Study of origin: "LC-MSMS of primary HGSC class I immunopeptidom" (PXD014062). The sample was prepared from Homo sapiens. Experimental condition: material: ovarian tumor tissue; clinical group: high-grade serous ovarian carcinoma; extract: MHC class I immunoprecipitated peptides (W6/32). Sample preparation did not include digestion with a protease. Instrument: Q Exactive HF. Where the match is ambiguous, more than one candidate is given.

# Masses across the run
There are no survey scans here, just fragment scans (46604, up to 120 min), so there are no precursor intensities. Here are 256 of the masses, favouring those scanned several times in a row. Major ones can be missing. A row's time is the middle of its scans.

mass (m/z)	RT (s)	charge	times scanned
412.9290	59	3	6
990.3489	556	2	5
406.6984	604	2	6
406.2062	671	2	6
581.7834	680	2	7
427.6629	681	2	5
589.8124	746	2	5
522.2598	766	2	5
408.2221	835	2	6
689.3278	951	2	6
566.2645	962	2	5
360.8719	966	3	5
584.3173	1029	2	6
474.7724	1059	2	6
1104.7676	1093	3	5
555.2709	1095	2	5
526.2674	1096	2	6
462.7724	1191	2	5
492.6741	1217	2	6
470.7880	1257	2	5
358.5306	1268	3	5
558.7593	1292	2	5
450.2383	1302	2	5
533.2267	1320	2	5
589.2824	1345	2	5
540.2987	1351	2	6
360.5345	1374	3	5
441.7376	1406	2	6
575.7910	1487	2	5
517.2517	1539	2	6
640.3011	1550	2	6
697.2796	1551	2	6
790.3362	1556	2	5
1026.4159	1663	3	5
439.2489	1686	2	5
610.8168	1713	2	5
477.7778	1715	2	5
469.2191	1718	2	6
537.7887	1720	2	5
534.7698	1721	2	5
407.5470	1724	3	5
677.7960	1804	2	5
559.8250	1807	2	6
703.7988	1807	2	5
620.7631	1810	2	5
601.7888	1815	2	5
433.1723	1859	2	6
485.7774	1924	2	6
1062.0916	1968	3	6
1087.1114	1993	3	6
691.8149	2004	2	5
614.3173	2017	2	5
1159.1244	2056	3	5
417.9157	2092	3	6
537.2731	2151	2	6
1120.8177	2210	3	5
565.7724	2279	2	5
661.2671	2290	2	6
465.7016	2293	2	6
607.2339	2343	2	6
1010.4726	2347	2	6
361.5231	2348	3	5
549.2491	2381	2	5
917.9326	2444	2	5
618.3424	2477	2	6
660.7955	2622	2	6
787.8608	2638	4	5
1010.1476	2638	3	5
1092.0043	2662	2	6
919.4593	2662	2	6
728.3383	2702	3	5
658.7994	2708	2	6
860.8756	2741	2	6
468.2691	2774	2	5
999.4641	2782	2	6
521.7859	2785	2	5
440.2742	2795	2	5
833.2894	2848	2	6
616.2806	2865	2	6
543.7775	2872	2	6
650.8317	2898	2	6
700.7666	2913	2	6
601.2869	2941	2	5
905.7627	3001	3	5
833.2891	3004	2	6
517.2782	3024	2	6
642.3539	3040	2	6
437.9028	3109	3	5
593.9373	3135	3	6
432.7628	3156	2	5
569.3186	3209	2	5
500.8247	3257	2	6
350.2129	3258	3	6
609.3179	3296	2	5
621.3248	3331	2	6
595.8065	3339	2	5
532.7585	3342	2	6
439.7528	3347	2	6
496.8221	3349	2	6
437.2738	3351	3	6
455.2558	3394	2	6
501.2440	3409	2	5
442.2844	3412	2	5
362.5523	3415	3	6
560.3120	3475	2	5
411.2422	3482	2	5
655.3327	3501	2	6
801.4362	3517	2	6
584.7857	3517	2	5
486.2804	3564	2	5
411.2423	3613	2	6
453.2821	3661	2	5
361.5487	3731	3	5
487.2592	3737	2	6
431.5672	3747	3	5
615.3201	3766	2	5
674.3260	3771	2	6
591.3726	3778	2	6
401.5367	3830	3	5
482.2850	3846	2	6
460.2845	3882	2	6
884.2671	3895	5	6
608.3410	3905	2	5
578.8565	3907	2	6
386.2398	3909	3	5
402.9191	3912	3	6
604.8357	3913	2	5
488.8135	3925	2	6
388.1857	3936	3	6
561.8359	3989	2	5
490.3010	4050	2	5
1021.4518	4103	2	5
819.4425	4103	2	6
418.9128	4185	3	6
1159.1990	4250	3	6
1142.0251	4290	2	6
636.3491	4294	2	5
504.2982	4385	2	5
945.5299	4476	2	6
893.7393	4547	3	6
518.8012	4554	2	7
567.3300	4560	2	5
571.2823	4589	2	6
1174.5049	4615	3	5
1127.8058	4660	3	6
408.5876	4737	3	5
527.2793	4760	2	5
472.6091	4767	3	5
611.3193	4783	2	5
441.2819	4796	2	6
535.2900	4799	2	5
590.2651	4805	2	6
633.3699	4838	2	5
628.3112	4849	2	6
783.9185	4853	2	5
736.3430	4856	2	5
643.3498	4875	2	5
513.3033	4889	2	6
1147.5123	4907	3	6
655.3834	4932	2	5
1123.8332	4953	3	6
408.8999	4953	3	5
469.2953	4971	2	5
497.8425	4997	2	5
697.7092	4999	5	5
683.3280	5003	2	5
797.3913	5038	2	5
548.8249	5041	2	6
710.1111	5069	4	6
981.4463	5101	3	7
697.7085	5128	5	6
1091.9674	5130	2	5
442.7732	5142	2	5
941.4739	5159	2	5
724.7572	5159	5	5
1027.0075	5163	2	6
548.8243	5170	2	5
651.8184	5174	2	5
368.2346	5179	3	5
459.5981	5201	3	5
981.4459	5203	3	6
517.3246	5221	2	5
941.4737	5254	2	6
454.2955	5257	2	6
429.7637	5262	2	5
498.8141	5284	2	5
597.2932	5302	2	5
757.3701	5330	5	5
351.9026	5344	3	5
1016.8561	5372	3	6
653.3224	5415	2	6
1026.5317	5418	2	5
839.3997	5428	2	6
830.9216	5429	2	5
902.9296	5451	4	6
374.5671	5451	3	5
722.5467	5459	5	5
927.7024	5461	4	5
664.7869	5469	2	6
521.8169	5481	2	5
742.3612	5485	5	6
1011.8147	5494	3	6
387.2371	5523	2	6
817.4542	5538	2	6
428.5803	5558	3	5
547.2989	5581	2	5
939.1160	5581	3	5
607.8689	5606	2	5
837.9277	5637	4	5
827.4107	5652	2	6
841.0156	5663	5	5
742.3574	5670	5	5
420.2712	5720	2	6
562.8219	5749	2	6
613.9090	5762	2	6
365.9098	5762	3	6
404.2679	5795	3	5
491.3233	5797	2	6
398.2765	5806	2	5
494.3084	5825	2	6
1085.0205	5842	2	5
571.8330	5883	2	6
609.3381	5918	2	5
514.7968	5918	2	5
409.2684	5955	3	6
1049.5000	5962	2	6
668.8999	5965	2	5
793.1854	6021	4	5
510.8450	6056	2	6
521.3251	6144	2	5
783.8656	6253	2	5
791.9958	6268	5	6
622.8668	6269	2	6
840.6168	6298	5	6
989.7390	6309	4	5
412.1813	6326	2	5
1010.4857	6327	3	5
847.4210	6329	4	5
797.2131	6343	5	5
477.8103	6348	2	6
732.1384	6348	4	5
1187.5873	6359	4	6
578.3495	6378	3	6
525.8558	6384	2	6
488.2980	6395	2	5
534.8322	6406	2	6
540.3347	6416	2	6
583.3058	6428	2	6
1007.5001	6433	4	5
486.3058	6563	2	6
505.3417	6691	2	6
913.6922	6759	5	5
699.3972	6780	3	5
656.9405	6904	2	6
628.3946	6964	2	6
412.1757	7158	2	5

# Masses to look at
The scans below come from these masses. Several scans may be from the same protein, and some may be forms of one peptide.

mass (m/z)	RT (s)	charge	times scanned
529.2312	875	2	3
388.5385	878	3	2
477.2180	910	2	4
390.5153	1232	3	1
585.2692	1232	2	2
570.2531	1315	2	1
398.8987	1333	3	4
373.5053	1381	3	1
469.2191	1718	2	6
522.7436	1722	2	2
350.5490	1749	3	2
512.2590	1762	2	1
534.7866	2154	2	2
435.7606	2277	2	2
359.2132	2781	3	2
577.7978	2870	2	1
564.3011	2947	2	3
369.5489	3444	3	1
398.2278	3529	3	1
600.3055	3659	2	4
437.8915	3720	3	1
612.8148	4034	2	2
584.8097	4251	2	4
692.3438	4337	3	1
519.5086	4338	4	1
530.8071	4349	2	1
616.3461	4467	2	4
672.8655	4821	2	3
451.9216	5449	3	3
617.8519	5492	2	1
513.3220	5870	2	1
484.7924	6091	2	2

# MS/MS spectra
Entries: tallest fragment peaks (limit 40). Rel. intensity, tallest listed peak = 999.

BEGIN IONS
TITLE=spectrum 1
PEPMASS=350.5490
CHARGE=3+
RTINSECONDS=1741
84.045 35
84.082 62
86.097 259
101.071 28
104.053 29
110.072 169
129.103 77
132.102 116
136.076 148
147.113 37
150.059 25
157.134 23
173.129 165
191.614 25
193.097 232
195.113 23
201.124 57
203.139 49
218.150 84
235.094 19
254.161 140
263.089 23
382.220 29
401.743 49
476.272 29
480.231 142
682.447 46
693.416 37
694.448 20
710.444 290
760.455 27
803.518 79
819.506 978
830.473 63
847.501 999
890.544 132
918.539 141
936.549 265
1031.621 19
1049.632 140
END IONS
Assigned peaks: y1 +L (132.10) | y2 +A (203.14) | b6 (710.44) | b7 +H (847.50) | b8 +A (918.54) | b6-NH3 (693.42) | b7-NH3 (830.47) | a6 (682.45) | a7 (819.51) | a8 (890.54) | p (1049.63) | imm. Q-NH3 (84.05) | imm. L/I (86.10) | imm. Q (101.07) | imm. H (110.07)
Interpretation: RVRQLGHAL
Estimated probability: 0.75
Next best: other 0.25

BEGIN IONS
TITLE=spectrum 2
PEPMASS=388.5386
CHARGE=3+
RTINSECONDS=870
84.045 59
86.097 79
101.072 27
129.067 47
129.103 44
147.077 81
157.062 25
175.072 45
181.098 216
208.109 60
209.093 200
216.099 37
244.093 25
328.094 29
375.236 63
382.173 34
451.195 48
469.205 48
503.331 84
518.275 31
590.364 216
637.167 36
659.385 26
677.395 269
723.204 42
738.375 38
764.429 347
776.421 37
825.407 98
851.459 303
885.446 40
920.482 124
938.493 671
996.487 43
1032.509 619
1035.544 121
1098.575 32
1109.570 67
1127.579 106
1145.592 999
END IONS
Assigned peaks: y3 +RSL (375.24) | y4 +K (503.33) | y5 +S (590.36) | y6 +S (677.40) | y7 +S (764.43) | y8 +S (851.46) | y9 +S (938.49) | y10 +P (1035.54) | y10++ (518.28) | b10 (1032.51) | y6-H2O (659.39) | y9-H2O (920.48) | b2-H2O (208.11) | b2-NH3 (209.09) | b4-H2O (382.17) | b5-H2O (469.21) | a1 (101.07) | SS-CO internal (147.08) | SS-H2O internal (157.06) | SS internal (175.07) | imm. Q-NH3 (84.05) | imm. L/I (86.10)
Interpretation: QPSSSSSKRSL
Estimated probability: 0.99

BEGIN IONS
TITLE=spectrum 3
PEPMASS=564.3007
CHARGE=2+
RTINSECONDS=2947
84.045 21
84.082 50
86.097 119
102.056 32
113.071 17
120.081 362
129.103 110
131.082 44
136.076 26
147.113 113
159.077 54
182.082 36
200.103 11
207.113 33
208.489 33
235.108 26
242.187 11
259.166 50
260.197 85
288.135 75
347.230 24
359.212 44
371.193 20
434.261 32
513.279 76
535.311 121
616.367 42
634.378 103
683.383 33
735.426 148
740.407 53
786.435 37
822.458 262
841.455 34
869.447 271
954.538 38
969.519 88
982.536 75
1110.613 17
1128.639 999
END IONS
Assigned peaks: y1 +K (147.11) | y3 +TV (347.23) | y4 +S (434.26) | y5 +T (535.31) | y6 +V (634.38) | y7 +T (735.43) | y8 +S (822.46) | y9 +F (969.52) | b2 +GT (159.08) | y1-H2O (129.10) | y6-H2O (616.37) | y7-H2O++ (359.21) | b3-H2O (288.14) | a2 (131.08) | imm. K-NH3 (84.08) | imm. F (120.08)
Interpretation: GTFSTVTSTVK
Estimated probability: 0.99

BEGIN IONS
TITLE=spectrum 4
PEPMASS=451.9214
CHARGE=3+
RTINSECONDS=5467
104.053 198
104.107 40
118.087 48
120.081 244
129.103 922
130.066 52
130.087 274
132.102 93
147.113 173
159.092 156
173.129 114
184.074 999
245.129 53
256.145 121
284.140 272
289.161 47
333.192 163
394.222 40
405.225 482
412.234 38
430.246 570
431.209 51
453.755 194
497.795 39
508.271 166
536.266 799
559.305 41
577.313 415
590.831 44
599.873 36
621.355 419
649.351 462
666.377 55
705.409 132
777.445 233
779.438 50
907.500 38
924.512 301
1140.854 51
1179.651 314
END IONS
Assigned peaks: y1 +K (147.11) | y2 +W (333.19) | y3 +P (430.25) | y4 +F (577.31) | y4++ (289.16) | y5 +K (705.41) | b3 +RTF (405.23) | b4 +M (536.27) | b5 +I (649.35) | b6 +K (777.45) | b7 +F (924.51) | y1-H2O (129.10) | y1-NH3 (130.09) | y3-H2O (412.23) | y4-H2O (559.31) | b7-H2O++ (453.76) | a4 (508.27) | a5 (621.36) | FP internal (245.13) | PW-CO internal (256.15) | PW internal (284.14) | FPW internal (431.21) | imm. M (104.05) | imm. F (120.08) | imm. W (159.09)
Interpretation: RTFMIKFPWK
Estimated probability: 0.99

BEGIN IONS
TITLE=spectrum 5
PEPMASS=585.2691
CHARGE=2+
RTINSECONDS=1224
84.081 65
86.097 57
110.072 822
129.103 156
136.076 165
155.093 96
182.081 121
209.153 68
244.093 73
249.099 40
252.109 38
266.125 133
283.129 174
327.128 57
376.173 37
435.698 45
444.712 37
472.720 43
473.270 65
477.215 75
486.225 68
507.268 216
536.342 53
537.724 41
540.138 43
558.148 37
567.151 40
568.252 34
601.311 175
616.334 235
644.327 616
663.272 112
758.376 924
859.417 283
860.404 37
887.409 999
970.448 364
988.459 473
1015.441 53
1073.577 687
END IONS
Assigned peaks: y1 +Y (182.08) | y2 +T (283.13) | y5 +HNE (663.27) | b2 +HQ (266.13) | b4 +QL (507.27) | b5 +H (644.33) | b6 +N (758.38) | b7 +E (887.41) | b8 +T (988.46) | y8-NH3 (1015.44) | b2-NH3 (249.10) | b3-H2O (376.17) | b7-NH3++ (435.70) | b8-H2O (970.45) | a5 (616.33) | a7 (859.42) | NE internal (244.09) | HN internal (252.11) | imm. L/I (86.10) | imm. H (110.07) | imm. Y (136.08)
Interpretation: HQQLHNETY
Estimated probability: 0.99

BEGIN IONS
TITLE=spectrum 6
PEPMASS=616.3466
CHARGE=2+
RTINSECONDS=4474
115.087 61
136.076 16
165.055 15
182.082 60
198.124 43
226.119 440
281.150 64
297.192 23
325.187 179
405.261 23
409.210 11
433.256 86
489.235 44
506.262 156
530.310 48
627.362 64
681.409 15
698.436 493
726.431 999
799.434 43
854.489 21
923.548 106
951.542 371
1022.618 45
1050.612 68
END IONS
Assigned peaks: y1 +Y (182.08) | y2 +V (281.15) | y3 +Q (409.21) | y4 +P (506.26) | y7 +PPV (799.43) | b3 +RLY (433.26) | b4 +P (530.31) | b5 +P (627.36) | b6 +V (726.43) | b8 +PQ (951.54) | b9 +V (1050.61) | y4-NH3 (489.24) | a3 (405.26) | a6 (698.44) | a8 (923.55) | a9 (1022.62) | PQ-CO internal (198.12) | PQ internal (226.12) | VPQ internal (325.19) | imm. Y (136.08)
Interpretation: RLYPPVPQVY
Estimated probability: 0.99

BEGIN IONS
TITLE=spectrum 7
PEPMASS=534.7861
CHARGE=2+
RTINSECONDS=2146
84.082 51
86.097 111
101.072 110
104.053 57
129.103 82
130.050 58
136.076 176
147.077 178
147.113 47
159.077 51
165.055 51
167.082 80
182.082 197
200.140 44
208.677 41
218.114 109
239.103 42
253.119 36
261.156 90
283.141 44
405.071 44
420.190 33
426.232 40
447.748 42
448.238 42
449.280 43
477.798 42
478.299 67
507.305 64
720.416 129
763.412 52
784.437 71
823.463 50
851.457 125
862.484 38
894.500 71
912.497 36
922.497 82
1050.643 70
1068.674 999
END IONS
Assigned peaks: y1 +Q (147.08) | y2 +A (218.11) | b7 (720.42) | b8 +M (851.46) | b8++ (426.23) | b9 +A (922.50) | y1-NH3 (130.05) | a8 (823.46) | a9 (894.50) | QPG internal (283.14) | imm. L/I (86.10) | imm. Q (101.07) | imm. M (104.05)
Interpretation: APRQPGLMAQ
Estimated probability: 0.90

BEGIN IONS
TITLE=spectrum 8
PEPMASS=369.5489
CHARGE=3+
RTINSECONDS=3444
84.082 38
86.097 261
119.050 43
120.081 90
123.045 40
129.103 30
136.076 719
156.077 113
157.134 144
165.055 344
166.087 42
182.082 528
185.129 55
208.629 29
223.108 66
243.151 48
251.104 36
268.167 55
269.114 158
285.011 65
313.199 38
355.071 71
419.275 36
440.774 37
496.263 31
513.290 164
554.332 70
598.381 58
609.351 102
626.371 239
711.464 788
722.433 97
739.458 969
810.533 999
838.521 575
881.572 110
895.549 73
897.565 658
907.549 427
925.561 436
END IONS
Assigned peaks: y1 +Y (182.08) | y2 +S (269.11) | b4 (513.29) | b5 +L (626.37) | b6 +L (739.46) | b7 +V (838.52) | b8 +S (925.56) | y2-H2O (251.10) | b4-NH3 (496.26) | b5-NH3 (609.35) | b6-NH3 (722.43) | b8-H2O (907.55) | a5 (598.38) | a6 (711.46) | a7 (810.53) | a8 (897.57) | imm. L/I (86.10) | imm. Y (136.08)
Interpretation: RARELLVSY
Estimated probability: 0.99

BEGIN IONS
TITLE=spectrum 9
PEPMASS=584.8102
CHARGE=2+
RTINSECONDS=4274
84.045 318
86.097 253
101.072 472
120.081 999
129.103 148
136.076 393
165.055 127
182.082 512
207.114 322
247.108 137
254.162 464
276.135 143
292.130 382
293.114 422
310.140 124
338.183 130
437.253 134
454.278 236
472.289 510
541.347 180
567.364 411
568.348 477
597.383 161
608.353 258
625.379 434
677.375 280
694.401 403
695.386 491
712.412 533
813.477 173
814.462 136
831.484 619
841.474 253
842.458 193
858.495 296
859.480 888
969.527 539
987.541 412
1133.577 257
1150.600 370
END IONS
Assigned peaks: y1 +Y (182.08) | y2 +Q (310.14) | b5 (625.38) | b6 +S (712.41) | b7 +F (859.48) | b8 +Q (987.54) | y2-H2O (292.13) | y2-NH3 (293.11) | b5-NH3 (608.35) | b6-H2O (694.40) | b6-NH3 (695.39) | b7-H2O (841.47) | b7-NH3 (842.46) | b8-H2O (969.53) | a1 (101.07) | a5 (597.38) | a7 (831.48) | FQ internal (276.14) | imm. Q-NH3 (84.05) | imm. L/I (86.10) | imm. F (120.08) | imm. Y (136.08)
Interpretation: QQRLVSFQY
Estimated probability: 0.99

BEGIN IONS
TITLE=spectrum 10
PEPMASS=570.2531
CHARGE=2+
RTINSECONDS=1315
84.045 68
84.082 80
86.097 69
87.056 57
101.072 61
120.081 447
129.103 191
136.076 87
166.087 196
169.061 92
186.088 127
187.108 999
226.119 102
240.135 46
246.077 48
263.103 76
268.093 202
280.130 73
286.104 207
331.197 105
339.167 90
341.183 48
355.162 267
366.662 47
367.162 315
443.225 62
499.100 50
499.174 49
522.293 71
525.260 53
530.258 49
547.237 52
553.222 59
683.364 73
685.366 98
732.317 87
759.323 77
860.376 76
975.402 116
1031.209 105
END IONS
Assigned peaks: y1 +F (166.09) | y2 +N (280.13) | b2 +GQ (186.09) | b4 +KE (443.23) | b5 +S (530.26) | b7 +SD (732.32) | b7++ (366.66) | b8 +Q (860.38) | y2-NH3 (263.10) | b2-NH3 (169.06) | imm. E-H2O (84.05) | imm. K-NH3 (84.08) | imm. N (87.06) | imm. Q (101.07) | imm. F (120.08)
Interpretation: GQKESSDQNF
Estimated probability: 0.99

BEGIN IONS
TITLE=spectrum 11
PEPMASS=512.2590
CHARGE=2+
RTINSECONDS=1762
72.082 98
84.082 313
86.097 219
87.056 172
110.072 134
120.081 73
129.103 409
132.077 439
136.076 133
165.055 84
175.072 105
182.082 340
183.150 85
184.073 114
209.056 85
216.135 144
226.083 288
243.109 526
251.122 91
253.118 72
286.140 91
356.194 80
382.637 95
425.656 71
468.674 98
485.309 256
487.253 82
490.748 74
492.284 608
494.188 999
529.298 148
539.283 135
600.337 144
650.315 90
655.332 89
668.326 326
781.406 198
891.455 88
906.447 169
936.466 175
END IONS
Assigned peaks: y1 +Y (182.08) | y2 +A (253.12) | y5 +SKA (539.28) | y6 +E (668.33) | y7 +I (781.41) | b2 +NQ (243.11) | b3 +I (356.19) | y6-H2O (650.32) | y8-H2O (891.46) | b2-NH3 (226.08) | a1 (87.06) | imm. K-NH3 (84.08) | imm. L/I (86.10) | imm. Y (136.08)
Interpretation: NQIESKAAY
Estimated probability: 0.99

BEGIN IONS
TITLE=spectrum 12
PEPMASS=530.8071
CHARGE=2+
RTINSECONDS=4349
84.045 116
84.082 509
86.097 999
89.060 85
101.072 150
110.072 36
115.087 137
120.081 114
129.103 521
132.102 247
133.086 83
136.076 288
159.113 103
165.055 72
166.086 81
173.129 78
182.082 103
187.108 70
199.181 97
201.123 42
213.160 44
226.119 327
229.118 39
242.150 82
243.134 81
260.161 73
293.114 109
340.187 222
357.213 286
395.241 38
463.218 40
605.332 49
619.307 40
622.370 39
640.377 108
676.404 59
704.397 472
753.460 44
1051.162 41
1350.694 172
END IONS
Assigned peaks: y1 +L (132.10) | y6 (605.33) | b2 +TV (201.12) | b4 +VG (357.21) | b7 +VFT (704.40) | a2 (173.13) | a7 (676.40) | APG internal (226.12) | imm. L/I (86.10) | imm. F (120.08)
Interpretation: TVVGVFTAPGL
Estimated probability: 0.70
Next best: TVVGVFTPAGL 0.25
These differ by one swap of neighbours.

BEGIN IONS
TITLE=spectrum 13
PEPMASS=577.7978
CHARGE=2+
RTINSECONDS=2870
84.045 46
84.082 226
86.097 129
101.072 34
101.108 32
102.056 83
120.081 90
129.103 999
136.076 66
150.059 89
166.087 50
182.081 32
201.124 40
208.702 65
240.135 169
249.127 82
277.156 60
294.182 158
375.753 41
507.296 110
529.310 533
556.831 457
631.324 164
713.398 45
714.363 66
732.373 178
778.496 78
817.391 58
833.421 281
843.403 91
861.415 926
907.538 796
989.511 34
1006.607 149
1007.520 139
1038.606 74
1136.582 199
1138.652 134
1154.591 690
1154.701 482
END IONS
Assigned peaks: y1 +F (166.09) | y2 +K (294.18) | b5 (631.32) | b6 +T (732.37) | b7 +E (861.42) | b8 +K (989.51) | y2-NH3 (277.16) | b6-H2O (714.36) | b7-H2O (843.40) | a7 (833.42) | p (1154.59) | imm. E-H2O (84.05) | imm. K-NH3 (84.08) | imm. L/I (86.10) | imm. K (101.11) | imm. E (102.06) | imm. F (120.08)
Interpretation: RMITETEKF
Estimated probability: 0.99

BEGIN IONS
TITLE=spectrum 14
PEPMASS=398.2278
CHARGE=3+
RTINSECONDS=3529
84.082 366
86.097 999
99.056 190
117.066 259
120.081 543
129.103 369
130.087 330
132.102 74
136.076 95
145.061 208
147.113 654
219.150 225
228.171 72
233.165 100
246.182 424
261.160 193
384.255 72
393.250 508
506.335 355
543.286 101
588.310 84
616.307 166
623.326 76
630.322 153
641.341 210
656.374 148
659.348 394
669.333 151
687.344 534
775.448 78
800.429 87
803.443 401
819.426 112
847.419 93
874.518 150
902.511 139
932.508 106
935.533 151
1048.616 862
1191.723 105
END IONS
Assigned peaks: y1 +K (147.11) | y2 +V (246.18) | y3 +F (393.25) | y4 +L (506.34) | y8 (935.53) | y9 +L (1048.62) | b2 +GS (145.06) | b6 (616.31) | b7 +A (687.34) | b8 +L (800.43) | y1-H2O (129.10) | y1-NH3 (130.09) | y2-H2O (228.17) | b7-H2O (669.33) | a2 (117.07) | a6 (588.31) | a7 (659.35) | LF-CO internal (233.17) | LF internal (261.16) | imm. K-NH3 (84.08) | imm. L/I (86.10) | imm. F (120.08)
Interpretation: GSLRDSALFVK
Estimated probability: 0.99

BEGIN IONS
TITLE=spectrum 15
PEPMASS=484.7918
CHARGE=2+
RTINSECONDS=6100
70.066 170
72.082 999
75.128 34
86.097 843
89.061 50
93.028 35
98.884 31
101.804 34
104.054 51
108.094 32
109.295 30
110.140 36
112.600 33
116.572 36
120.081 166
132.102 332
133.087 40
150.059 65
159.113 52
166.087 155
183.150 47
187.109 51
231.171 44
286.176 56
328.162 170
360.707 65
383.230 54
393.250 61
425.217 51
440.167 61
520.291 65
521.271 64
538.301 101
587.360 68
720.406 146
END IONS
Assigned peaks: y1 +L (132.10) | y2 +V (231.17) | b3 +QQA (328.16) | b4 +P (425.22) | b5 +I (538.30) | b5-H2O (520.29) | b5-NH3 (521.27) | b7-H2O (720.41) | SV-CO internal (159.11) | SV internal (187.11) | imm. P (70.07) | imm. V (72.08) | imm. L/I (86.10)
Interpretation: QQAPILSVL
Estimated probability: 0.99

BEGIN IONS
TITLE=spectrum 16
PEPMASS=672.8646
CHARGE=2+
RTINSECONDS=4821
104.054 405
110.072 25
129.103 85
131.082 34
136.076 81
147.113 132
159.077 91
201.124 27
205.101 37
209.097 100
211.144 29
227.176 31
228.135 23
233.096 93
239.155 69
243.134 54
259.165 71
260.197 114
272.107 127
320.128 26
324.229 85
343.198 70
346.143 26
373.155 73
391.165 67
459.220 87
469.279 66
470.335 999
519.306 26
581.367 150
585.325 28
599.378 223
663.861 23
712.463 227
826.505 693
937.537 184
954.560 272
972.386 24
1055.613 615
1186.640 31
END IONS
Assigned peaks: y1 +K (147.11) | y2 +L (260.20) | y4 +PL (470.34) | y5 +E (599.38) | y6 +L (712.46) | y7 +N (826.51) | y8 +Q (954.56) | y9 +T (1055.61) | b2 +AS (159.08) | b4 +MT (391.17) | y1-H2O (129.10) | y5-H2O (581.37) | y8-NH3 (937.54) | y9-H2O++ (519.31) | b3-H2O (272.11) | b4-H2O (373.16) | a2 (131.08) | p-H2O++ (663.86) | MT-CO internal (205.10) | PL internal (211.14) | LL internal (227.18) | NL internal (228.14) | MT internal (233.10) | LE internal (243.13) | SMT internal (320.13) | PLL internal (324.23) | imm. M (104.05)
Interpretation: ASMTQNLEPLLK
Estimated probability: 0.99

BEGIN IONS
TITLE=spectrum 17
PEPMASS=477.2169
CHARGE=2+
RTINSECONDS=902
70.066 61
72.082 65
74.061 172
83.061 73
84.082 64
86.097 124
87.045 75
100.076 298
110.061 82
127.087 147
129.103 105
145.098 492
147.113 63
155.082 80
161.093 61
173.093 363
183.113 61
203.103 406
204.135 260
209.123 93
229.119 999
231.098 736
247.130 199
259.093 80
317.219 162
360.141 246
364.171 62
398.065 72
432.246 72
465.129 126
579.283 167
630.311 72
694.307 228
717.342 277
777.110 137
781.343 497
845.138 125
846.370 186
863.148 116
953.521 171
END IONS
Assigned peaks: y1 +K (147.11) | y2 +G (204.14) | y3 +I (317.22) | y4 +D (432.25) | y5 +M(ox) (579.28) | y6 +D (694.31) | y7 +S (781.34) | b2 +AT (173.09) | y1-H2O (129.10) | y6-CH4SO (630.31) | y7-CH4SO (717.34) | b2-H2O (155.08) | a2 (145.10) | SDM(ox)D internal (465.13) | imm. T (74.06) | imm. K-NH3 (84.08) | imm. L/I (86.10)
Interpretation: ATSDM(ox)DIGK
Estimated probability: 0.99

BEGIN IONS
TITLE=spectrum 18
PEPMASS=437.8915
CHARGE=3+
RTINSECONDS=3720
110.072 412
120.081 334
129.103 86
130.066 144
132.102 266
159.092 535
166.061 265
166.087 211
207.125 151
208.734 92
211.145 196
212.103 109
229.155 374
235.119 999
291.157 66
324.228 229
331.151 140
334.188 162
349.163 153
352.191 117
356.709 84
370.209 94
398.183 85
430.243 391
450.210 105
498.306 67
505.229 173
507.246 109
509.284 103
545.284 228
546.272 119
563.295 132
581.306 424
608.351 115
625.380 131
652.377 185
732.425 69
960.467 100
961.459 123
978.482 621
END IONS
Assigned peaks: y1 +L (132.10) | y3 +HT (370.21) | y5 +PN (581.31) | y5++ (291.16) | y8 +PNW (978.48) | b3 +VPH (334.19) | b5 +PN (545.28) | y5-H2O (563.30) | y8-H2O (960.47) | y8-NH3 (961.46) | HPN internal (349.16) | PNW internal (398.18) | PNHT internal (450.21) | imm. H (110.07) | imm. W (159.09)
Interpretation: VPHPNWPNHTL
Estimated probability: 0.99

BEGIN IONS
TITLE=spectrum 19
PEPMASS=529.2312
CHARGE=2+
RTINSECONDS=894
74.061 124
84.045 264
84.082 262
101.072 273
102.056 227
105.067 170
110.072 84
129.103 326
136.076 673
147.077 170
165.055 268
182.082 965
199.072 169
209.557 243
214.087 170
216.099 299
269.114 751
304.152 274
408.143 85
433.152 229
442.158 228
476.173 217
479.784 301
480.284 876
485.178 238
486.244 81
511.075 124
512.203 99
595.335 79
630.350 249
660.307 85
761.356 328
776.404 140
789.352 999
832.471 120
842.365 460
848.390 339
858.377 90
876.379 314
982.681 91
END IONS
Assigned peaks: y1 +Y (182.08) | y2 +S (269.11) | y7 (842.37) | b2 +SQ (216.10) | b4 +NR (486.24) | b6 +SS (660.31) | b7 +E (789.35) | b8 +S (876.38) | b2-NH3 (199.07) | b8-H2O (858.38) | a7 (761.36) | a8 (848.39) | imm. E-H2O (84.05) | imm. Q (101.07) | imm. E (102.06) | imm. Y (136.08)
Interpretation: SQNRSSESY
Estimated probability: 0.99

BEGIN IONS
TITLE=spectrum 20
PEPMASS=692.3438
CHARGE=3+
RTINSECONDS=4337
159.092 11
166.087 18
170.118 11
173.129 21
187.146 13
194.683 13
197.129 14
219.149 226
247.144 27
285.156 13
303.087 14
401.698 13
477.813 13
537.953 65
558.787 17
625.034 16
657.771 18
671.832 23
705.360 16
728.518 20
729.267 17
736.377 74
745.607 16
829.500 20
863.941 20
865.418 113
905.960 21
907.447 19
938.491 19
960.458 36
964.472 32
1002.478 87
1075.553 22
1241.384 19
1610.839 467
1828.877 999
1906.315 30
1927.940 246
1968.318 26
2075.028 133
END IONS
Assigned peaks: y6 (736.38) | y7 +E (865.42) | y8 +H (1002.48) | y13 (1610.84) | y15 +CD (1828.88) | y16 +V (1927.94) | y16++ (964.47) | b2 +FV (247.14) | b8 (960.46) | y3-H2O (285.16) | a2 (219.15) | p (2075.03)
Interpretation: FVCDIRPEIHENYRING
Estimated probability: 0.90

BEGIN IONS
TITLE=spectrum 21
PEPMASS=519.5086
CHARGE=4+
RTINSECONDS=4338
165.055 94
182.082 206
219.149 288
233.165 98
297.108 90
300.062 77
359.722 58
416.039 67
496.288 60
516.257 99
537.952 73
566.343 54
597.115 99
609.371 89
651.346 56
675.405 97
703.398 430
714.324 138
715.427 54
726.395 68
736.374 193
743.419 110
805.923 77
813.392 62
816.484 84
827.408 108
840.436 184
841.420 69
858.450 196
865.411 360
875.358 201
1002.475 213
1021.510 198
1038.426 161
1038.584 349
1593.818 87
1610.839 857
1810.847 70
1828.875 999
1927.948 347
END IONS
The same neutral mass as scan 20, at another charge and at about the same time. Shared peaks include scan 20's y6, y7, y8, y13, y15 and y16.
Assigned peaks: y6 (736.37) | y7 +E (865.41) | y8 +H (1002.48) | y13 (1610.84) | y13++ (805.92) | y15 +CD (1828.88) | y16 +V (1927.95) | y13-NH3 (1593.82) | a2 (219.15) | IRPE internal (496.29)
Interpretation: FVCDIRPEIHENYRING
Estimated probability: 0.90

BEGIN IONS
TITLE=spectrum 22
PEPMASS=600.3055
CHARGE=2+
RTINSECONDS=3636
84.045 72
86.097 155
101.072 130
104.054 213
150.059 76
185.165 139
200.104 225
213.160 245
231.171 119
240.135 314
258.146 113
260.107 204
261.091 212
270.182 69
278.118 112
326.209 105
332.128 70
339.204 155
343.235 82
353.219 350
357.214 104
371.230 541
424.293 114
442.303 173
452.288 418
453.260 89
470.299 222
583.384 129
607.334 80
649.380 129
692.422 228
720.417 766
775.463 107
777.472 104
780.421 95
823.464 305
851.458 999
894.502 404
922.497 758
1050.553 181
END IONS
Compared with scan 7, this peptide measures about 131.04 Da heavier. Recurring here: that scan's b7, b8 and b9. Moved by the same mass: that scan's y1 to 278.12 (y2 here).
Assigned peaks: y1 +M (150.06) | y2 +Q (278.12) | b4 (453.26) | b6 +PG (607.33) | b7 +L (720.42) | b8 +M (851.46) | b9 +A (922.50) | b10 +Q (1050.55) | y2-H2O (260.11) | y2-NH3 (261.09) | y3-NH3 (332.13) | a7 (692.42) | a8 (823.46) | a9 (894.50) | AQ internal (200.10) | PRQPGL internal (649.38) | imm. Q-NH3 (84.05) | imm. L/I (86.10) | imm. Q (101.07) | imm. M (104.05)
Interpretation: APRQPGLMAQM
Estimated probability: 0.99

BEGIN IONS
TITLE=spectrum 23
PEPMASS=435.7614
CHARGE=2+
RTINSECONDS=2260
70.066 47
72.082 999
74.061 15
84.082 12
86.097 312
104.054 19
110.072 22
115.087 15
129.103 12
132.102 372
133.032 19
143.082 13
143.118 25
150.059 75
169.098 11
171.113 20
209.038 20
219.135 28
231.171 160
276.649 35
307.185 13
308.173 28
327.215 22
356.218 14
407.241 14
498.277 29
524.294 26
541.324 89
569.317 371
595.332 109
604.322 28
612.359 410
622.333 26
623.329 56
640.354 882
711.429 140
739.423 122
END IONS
Assigned peaks: y1 +L (132.10) | y2 +V (231.17) | b2 +AV (171.11) | b3 +R (327.22) | b5 +GN (498.28) | b6 +A (569.32) | b7 +A (640.35) | b8 +V (739.42) | b6-NH3++ (276.65) | b7-NH3 (623.33) | a2 (143.12) | a6 (541.32) | a7 (612.36) | a8 (711.43) | AA-CO internal (115.09) | AA internal (143.08) | imm. V (72.08) | imm. L/I (86.10)
Interpretation: AVRGNAAVL
Estimated probability: 0.99

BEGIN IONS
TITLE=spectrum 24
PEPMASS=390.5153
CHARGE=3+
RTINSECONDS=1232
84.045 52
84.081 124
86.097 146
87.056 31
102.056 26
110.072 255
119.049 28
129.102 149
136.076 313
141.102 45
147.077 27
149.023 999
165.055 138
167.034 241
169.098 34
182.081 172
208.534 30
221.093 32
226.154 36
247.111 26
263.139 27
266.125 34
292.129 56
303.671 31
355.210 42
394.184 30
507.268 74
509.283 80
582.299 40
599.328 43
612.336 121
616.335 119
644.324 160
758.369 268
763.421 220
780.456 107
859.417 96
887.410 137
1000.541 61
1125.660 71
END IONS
Same neutral mass as scan 5, in a different charge state and at about the same time. Shared peaks include scan 5's b2, b4, b5, b6, b7 and y1.
Assigned peaks: y1 +Y (182.08) | b2 +HQ (266.13) | b3 +Q (394.18) | b4 +L (507.27) | b5 +H (644.32) | b6 +N (758.37) | b7 +E (887.41) | a5 (616.34) | a7 (859.42) | imm. E-H2O (84.05) | imm. L/I (86.10) | imm. N (87.06) | imm. E (102.06) | imm. H (110.07) | imm. Y (136.08)
Interpretation: HQQLHNETY
Estimated probability: 0.99

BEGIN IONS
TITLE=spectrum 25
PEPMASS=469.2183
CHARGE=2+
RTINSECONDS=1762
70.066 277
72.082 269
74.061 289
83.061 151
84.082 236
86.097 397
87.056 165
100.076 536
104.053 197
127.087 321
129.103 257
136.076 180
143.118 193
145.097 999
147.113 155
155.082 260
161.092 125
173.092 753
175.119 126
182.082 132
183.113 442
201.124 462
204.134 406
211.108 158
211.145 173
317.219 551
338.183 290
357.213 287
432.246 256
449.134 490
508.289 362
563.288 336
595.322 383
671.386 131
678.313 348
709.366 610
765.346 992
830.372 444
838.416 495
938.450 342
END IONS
Relative to scan 17, this peptide measures about 16.00 Da lighter. The peaks in common include scan 17's b2, y1, y2, y3 and y4. Shifted by that mass: that scan's y5 to 563.29, y6 to 678.31, y7 to 765.35.
Assigned peaks: y1 +K (147.11) | y2 +G (204.13) | y3 +I (317.22) | y4 +D (432.25) | y5 +M (563.29) | y6 +D (678.31) | y7 +S (765.35) | b2 +AT (173.09) | y1-H2O (129.10) | b2-H2O (155.08) | a2 (145.10) | SDMD internal (449.13) | imm. T (74.06) | imm. K-NH3 (84.08) | imm. L/I (86.10) | imm. M (104.05)
Interpretation: ATSDMDIGK
Estimated probability: 0.99

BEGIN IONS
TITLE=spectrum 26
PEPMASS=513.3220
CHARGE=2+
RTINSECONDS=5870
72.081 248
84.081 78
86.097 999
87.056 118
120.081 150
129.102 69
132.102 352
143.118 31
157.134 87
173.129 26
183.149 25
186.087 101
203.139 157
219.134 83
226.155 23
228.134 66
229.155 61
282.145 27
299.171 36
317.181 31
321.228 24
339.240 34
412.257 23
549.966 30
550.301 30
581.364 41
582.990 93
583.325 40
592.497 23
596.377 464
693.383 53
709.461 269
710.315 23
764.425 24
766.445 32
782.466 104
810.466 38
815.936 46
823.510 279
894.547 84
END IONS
Assigned peaks: y1 +L (132.10) | y2 +A (203.14) | y3 +N (317.18) | b2 +KP (226.16) | b3 +L (339.24) | b6 +SGL (596.38) | b7 +L (709.46) | b8 +N (823.51) | b8++ (412.26) | b9 +A (894.55) | y3-H2O (299.17) | b3-H2O (321.23) | NA internal (186.09) | LN internal (228.13) | PLSGLL internal (581.36) | imm. K-NH3 (84.08) | imm. L/I (86.10) | imm. N (87.06)
Interpretation: KPLSGLLNAL
Estimated probability: 0.99

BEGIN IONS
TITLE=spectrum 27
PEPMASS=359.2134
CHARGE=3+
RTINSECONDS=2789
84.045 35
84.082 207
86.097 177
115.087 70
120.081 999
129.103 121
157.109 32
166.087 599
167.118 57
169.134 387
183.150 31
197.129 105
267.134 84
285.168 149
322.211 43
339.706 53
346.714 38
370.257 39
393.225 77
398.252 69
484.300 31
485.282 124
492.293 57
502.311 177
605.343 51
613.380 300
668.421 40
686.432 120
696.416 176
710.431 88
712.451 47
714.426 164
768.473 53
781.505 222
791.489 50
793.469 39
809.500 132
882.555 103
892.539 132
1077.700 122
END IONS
Assigned peaks: y1 +F (166.09) | y2 +T (267.13) | b2 +RQ (285.17) | b3 +L (398.25) | b4 +S (485.28) | b5 +K (613.38) | b6 +P (710.43) | b7 +V (809.50) | b6-H2O++ (346.71) | b7-H2O (791.49) | b8-H2O (892.54) | a3 (370.26) | a7 (781.51) | PV-CO internal (169.13) | PV internal (197.13) | imm. Q-NH3 (84.05) | imm. K-NH3 (84.08) | imm. L/I (86.10) | imm. F (120.08)
Interpretation: RQLSKPVTF
Estimated probability: 0.99

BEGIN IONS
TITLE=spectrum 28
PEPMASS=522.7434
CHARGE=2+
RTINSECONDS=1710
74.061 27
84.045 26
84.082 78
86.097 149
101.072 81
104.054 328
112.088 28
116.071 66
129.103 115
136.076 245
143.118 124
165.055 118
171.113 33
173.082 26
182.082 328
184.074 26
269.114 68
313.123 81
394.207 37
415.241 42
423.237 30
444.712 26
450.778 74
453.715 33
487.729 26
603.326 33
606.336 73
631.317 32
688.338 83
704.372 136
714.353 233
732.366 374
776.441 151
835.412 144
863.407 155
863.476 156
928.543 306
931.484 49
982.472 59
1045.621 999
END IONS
Assigned peaks: y1 +Y (182.08) | y2 +M (313.12) | b6 (631.32) | b7 +T (732.37) | b8 +M (863.41) | b7-H2O (714.35) | a6 (603.33) | a7 (704.37) | a8 (835.41) | imm. T (74.06) | imm. Q-NH3 (84.05) | imm. Q (101.07) | imm. M (104.05) | imm. R-NH3 (112.09) | imm. Y (136.08)
Interpretation: SQRSTATMY
Estimated probability: 0.90

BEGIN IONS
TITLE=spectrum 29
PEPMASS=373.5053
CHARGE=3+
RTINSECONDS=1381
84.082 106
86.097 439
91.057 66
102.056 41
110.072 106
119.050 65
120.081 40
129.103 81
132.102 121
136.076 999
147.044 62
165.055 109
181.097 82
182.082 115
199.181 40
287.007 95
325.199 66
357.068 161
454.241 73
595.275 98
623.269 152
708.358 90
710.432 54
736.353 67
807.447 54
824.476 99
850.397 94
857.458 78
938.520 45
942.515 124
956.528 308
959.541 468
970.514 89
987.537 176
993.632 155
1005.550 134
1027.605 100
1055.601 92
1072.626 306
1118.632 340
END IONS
Assigned peaks: y1 +Y (182.08) | b5 (623.27) | b6 +I (736.35) | b7 +N (850.40) | a5 (595.28) | a6 (708.36) | imm. L/I (86.10) | imm. H (110.07) | imm. Y (136.08)
Interpretation: YQHGHINSY
Estimated probability: 0.99

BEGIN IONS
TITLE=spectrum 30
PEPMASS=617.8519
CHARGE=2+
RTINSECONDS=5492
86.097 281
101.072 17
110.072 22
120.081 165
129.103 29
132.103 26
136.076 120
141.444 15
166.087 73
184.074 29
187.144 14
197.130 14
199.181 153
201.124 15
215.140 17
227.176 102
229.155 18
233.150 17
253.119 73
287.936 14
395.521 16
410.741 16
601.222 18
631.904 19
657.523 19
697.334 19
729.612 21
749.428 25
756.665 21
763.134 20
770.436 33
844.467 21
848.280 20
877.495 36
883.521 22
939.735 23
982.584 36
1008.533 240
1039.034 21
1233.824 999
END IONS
Assigned peaks: y1 +F (166.09) | y2 +S (253.12) | y6 (749.43) | y7 +Q (877.50) | y8 +M (1008.53) | b2 +LL (227.18) | b6 (770.44) | b7 +L (883.52) | b8 +V (982.58) | a2 (199.18) | imm. L/I (86.10) | imm. Q (101.07) | imm. F (120.08)
Interpretation: LLMQQRLVSF
Estimated probability: 0.99

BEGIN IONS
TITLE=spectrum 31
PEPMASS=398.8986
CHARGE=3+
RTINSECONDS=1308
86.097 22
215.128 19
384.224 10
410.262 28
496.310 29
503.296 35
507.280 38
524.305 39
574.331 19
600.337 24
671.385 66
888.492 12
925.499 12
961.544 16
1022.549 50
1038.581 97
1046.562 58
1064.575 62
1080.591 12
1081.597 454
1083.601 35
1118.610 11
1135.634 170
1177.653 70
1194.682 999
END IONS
Assigned peaks: y5 (503.30) | y6 +A (574.33) | y7 +P (671.39) | y10 +PRN (1038.58) | b3 +RPR (410.26) | b4 +N (524.31) | y4-NH3++ (215.13) | b4-NH3 (507.28) | b8-NH3 (888.49) | b10-NH3 (1046.56) | a4 (496.31) | p (1194.68) | imm. L/I (86.10)
Interpretation: RPRNPAGRTGL
Estimated probability: 0.99

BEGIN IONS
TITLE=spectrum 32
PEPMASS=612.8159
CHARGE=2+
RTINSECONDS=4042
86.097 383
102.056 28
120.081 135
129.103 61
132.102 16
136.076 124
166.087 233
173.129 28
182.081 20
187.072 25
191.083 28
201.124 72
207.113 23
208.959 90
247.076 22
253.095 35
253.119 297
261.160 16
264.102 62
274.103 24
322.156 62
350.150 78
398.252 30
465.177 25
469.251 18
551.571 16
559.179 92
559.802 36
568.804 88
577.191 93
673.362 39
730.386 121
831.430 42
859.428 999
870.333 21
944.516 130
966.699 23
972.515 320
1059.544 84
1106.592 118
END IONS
Assigned peaks: y1 +F (166.09) | y2 +S (253.12) | b3 +RQI (398.25) | b6 +STS (673.36) | b7 +G (730.39) | b8 +E (859.43) | b9 +L (972.52) | b10 +S (1059.54) | a8 (831.43) | a9 (944.52) | IS-CO internal (173.13) | GE internal (187.07) | IS internal (201.12) | SGE internal (274.10) | imm. L/I (86.10) | imm. E (102.06) | imm. F (120.08)
Interpretation: RQISTSGELSF
Estimated probability: 0.99

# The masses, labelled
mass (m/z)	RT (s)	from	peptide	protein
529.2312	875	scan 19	SQNRSSESY	VPS8
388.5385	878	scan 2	QPSSSSSKRSL	CDC42EP4
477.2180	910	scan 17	ATSDM(ox)DIGK	MAGT1
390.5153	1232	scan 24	HQQLHNETY	ZNF770
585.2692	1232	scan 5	HQQLHNETY	ZNF770
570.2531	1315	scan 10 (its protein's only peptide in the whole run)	GQKESSDQNF	RAB3A (rests on one peptide)
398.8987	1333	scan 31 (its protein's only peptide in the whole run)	RPRNPAGRTGL	NUDT9 (rests on one peptide)
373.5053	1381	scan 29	YQHGHINSY	FBXW11 (or a close relative)
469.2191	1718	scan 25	ATSDMDIGK	MAGT1
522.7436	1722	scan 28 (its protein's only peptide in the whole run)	SQRSTATMY	KLHL23 (rests on one peptide)
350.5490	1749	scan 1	RVRQLGHAL (uncertain)	ITGB7, if the peptide is right
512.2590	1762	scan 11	NQIESKAAY	USP11
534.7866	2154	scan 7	APRQPGLMAQ	CHCHD2 (or a close relative)
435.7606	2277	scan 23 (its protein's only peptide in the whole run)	AVRGNAAVL	EMC6 (rests on one peptide)
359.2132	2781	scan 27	RQLSKPVTF	CYP4B1
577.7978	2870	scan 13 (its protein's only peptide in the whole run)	RMITETEKF	FHOD1 (rests on one peptide)
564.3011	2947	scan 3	GTFSTVTSTVK	SRPRA
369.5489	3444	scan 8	RARELLVSY	LAS1L
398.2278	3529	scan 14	GSLRDSALFVK	CDC42EP4
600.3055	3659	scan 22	APRQPGLMAQM	CHCHD2 (or a close relative)
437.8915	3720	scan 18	VPHPNWPNHTL	GBP5
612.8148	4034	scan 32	RQISTSGELSF	SPG11
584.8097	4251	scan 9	QQRLVSFQY	CYP4B1
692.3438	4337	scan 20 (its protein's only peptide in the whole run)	FVCDIRPEIHENYRING	ATP6V1G1 (rests on one peptide)
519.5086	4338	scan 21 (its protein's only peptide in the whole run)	FVCDIRPEIHENYRING	ATP6V1G1 (rests on one peptide)
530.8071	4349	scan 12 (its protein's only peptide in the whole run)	TVVGVFTAPGL (uncertain)	AGT, if the peptide is right (rests on one peptide)
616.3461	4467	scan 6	RLYPPVPQVY	CYP4B1
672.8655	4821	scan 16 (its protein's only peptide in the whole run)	ASMTQNLEPLLK	TMEM161A (rests on one peptide)
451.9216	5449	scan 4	RTFMIKFPWK	SPG11
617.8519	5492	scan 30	LLMQQRLVSF	CYP4B1
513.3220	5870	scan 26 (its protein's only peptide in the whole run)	KPLSGLLNAL	COMMD1 (rests on one peptide)
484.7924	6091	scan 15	QQAPILSVL	SPG11

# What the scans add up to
- Scans 2 and 14: 2 peptides of Cdc42 effector protein 4 (CDC42EP4, Q9H3Q1). These scans cover residues 68-78 and 104-114 of its 356 residues.
- Scans 4, 15 and 32: 3 peptides of Spatacsin (SPG11, Q96JI7). These scans cover residues 651-660, 1465-1473 and 1824-1834 of its 2443 residues.
- Scans 6, 9, 27 and 30: 4 peptides of Cytochrome P450 4B1 (CYP4B1, P13584). These scans cover residues 220-231 and 375-393 of its 511 residues.
- Scans 7 and 22: 2 peptides of Coiled-coil-helix-coiled-coil-helix domain-containing protein 2 (CHCHD2, Q9Y6H1). These scans cover residues 49-59 of its 151 residues. Each could also come from a close relative.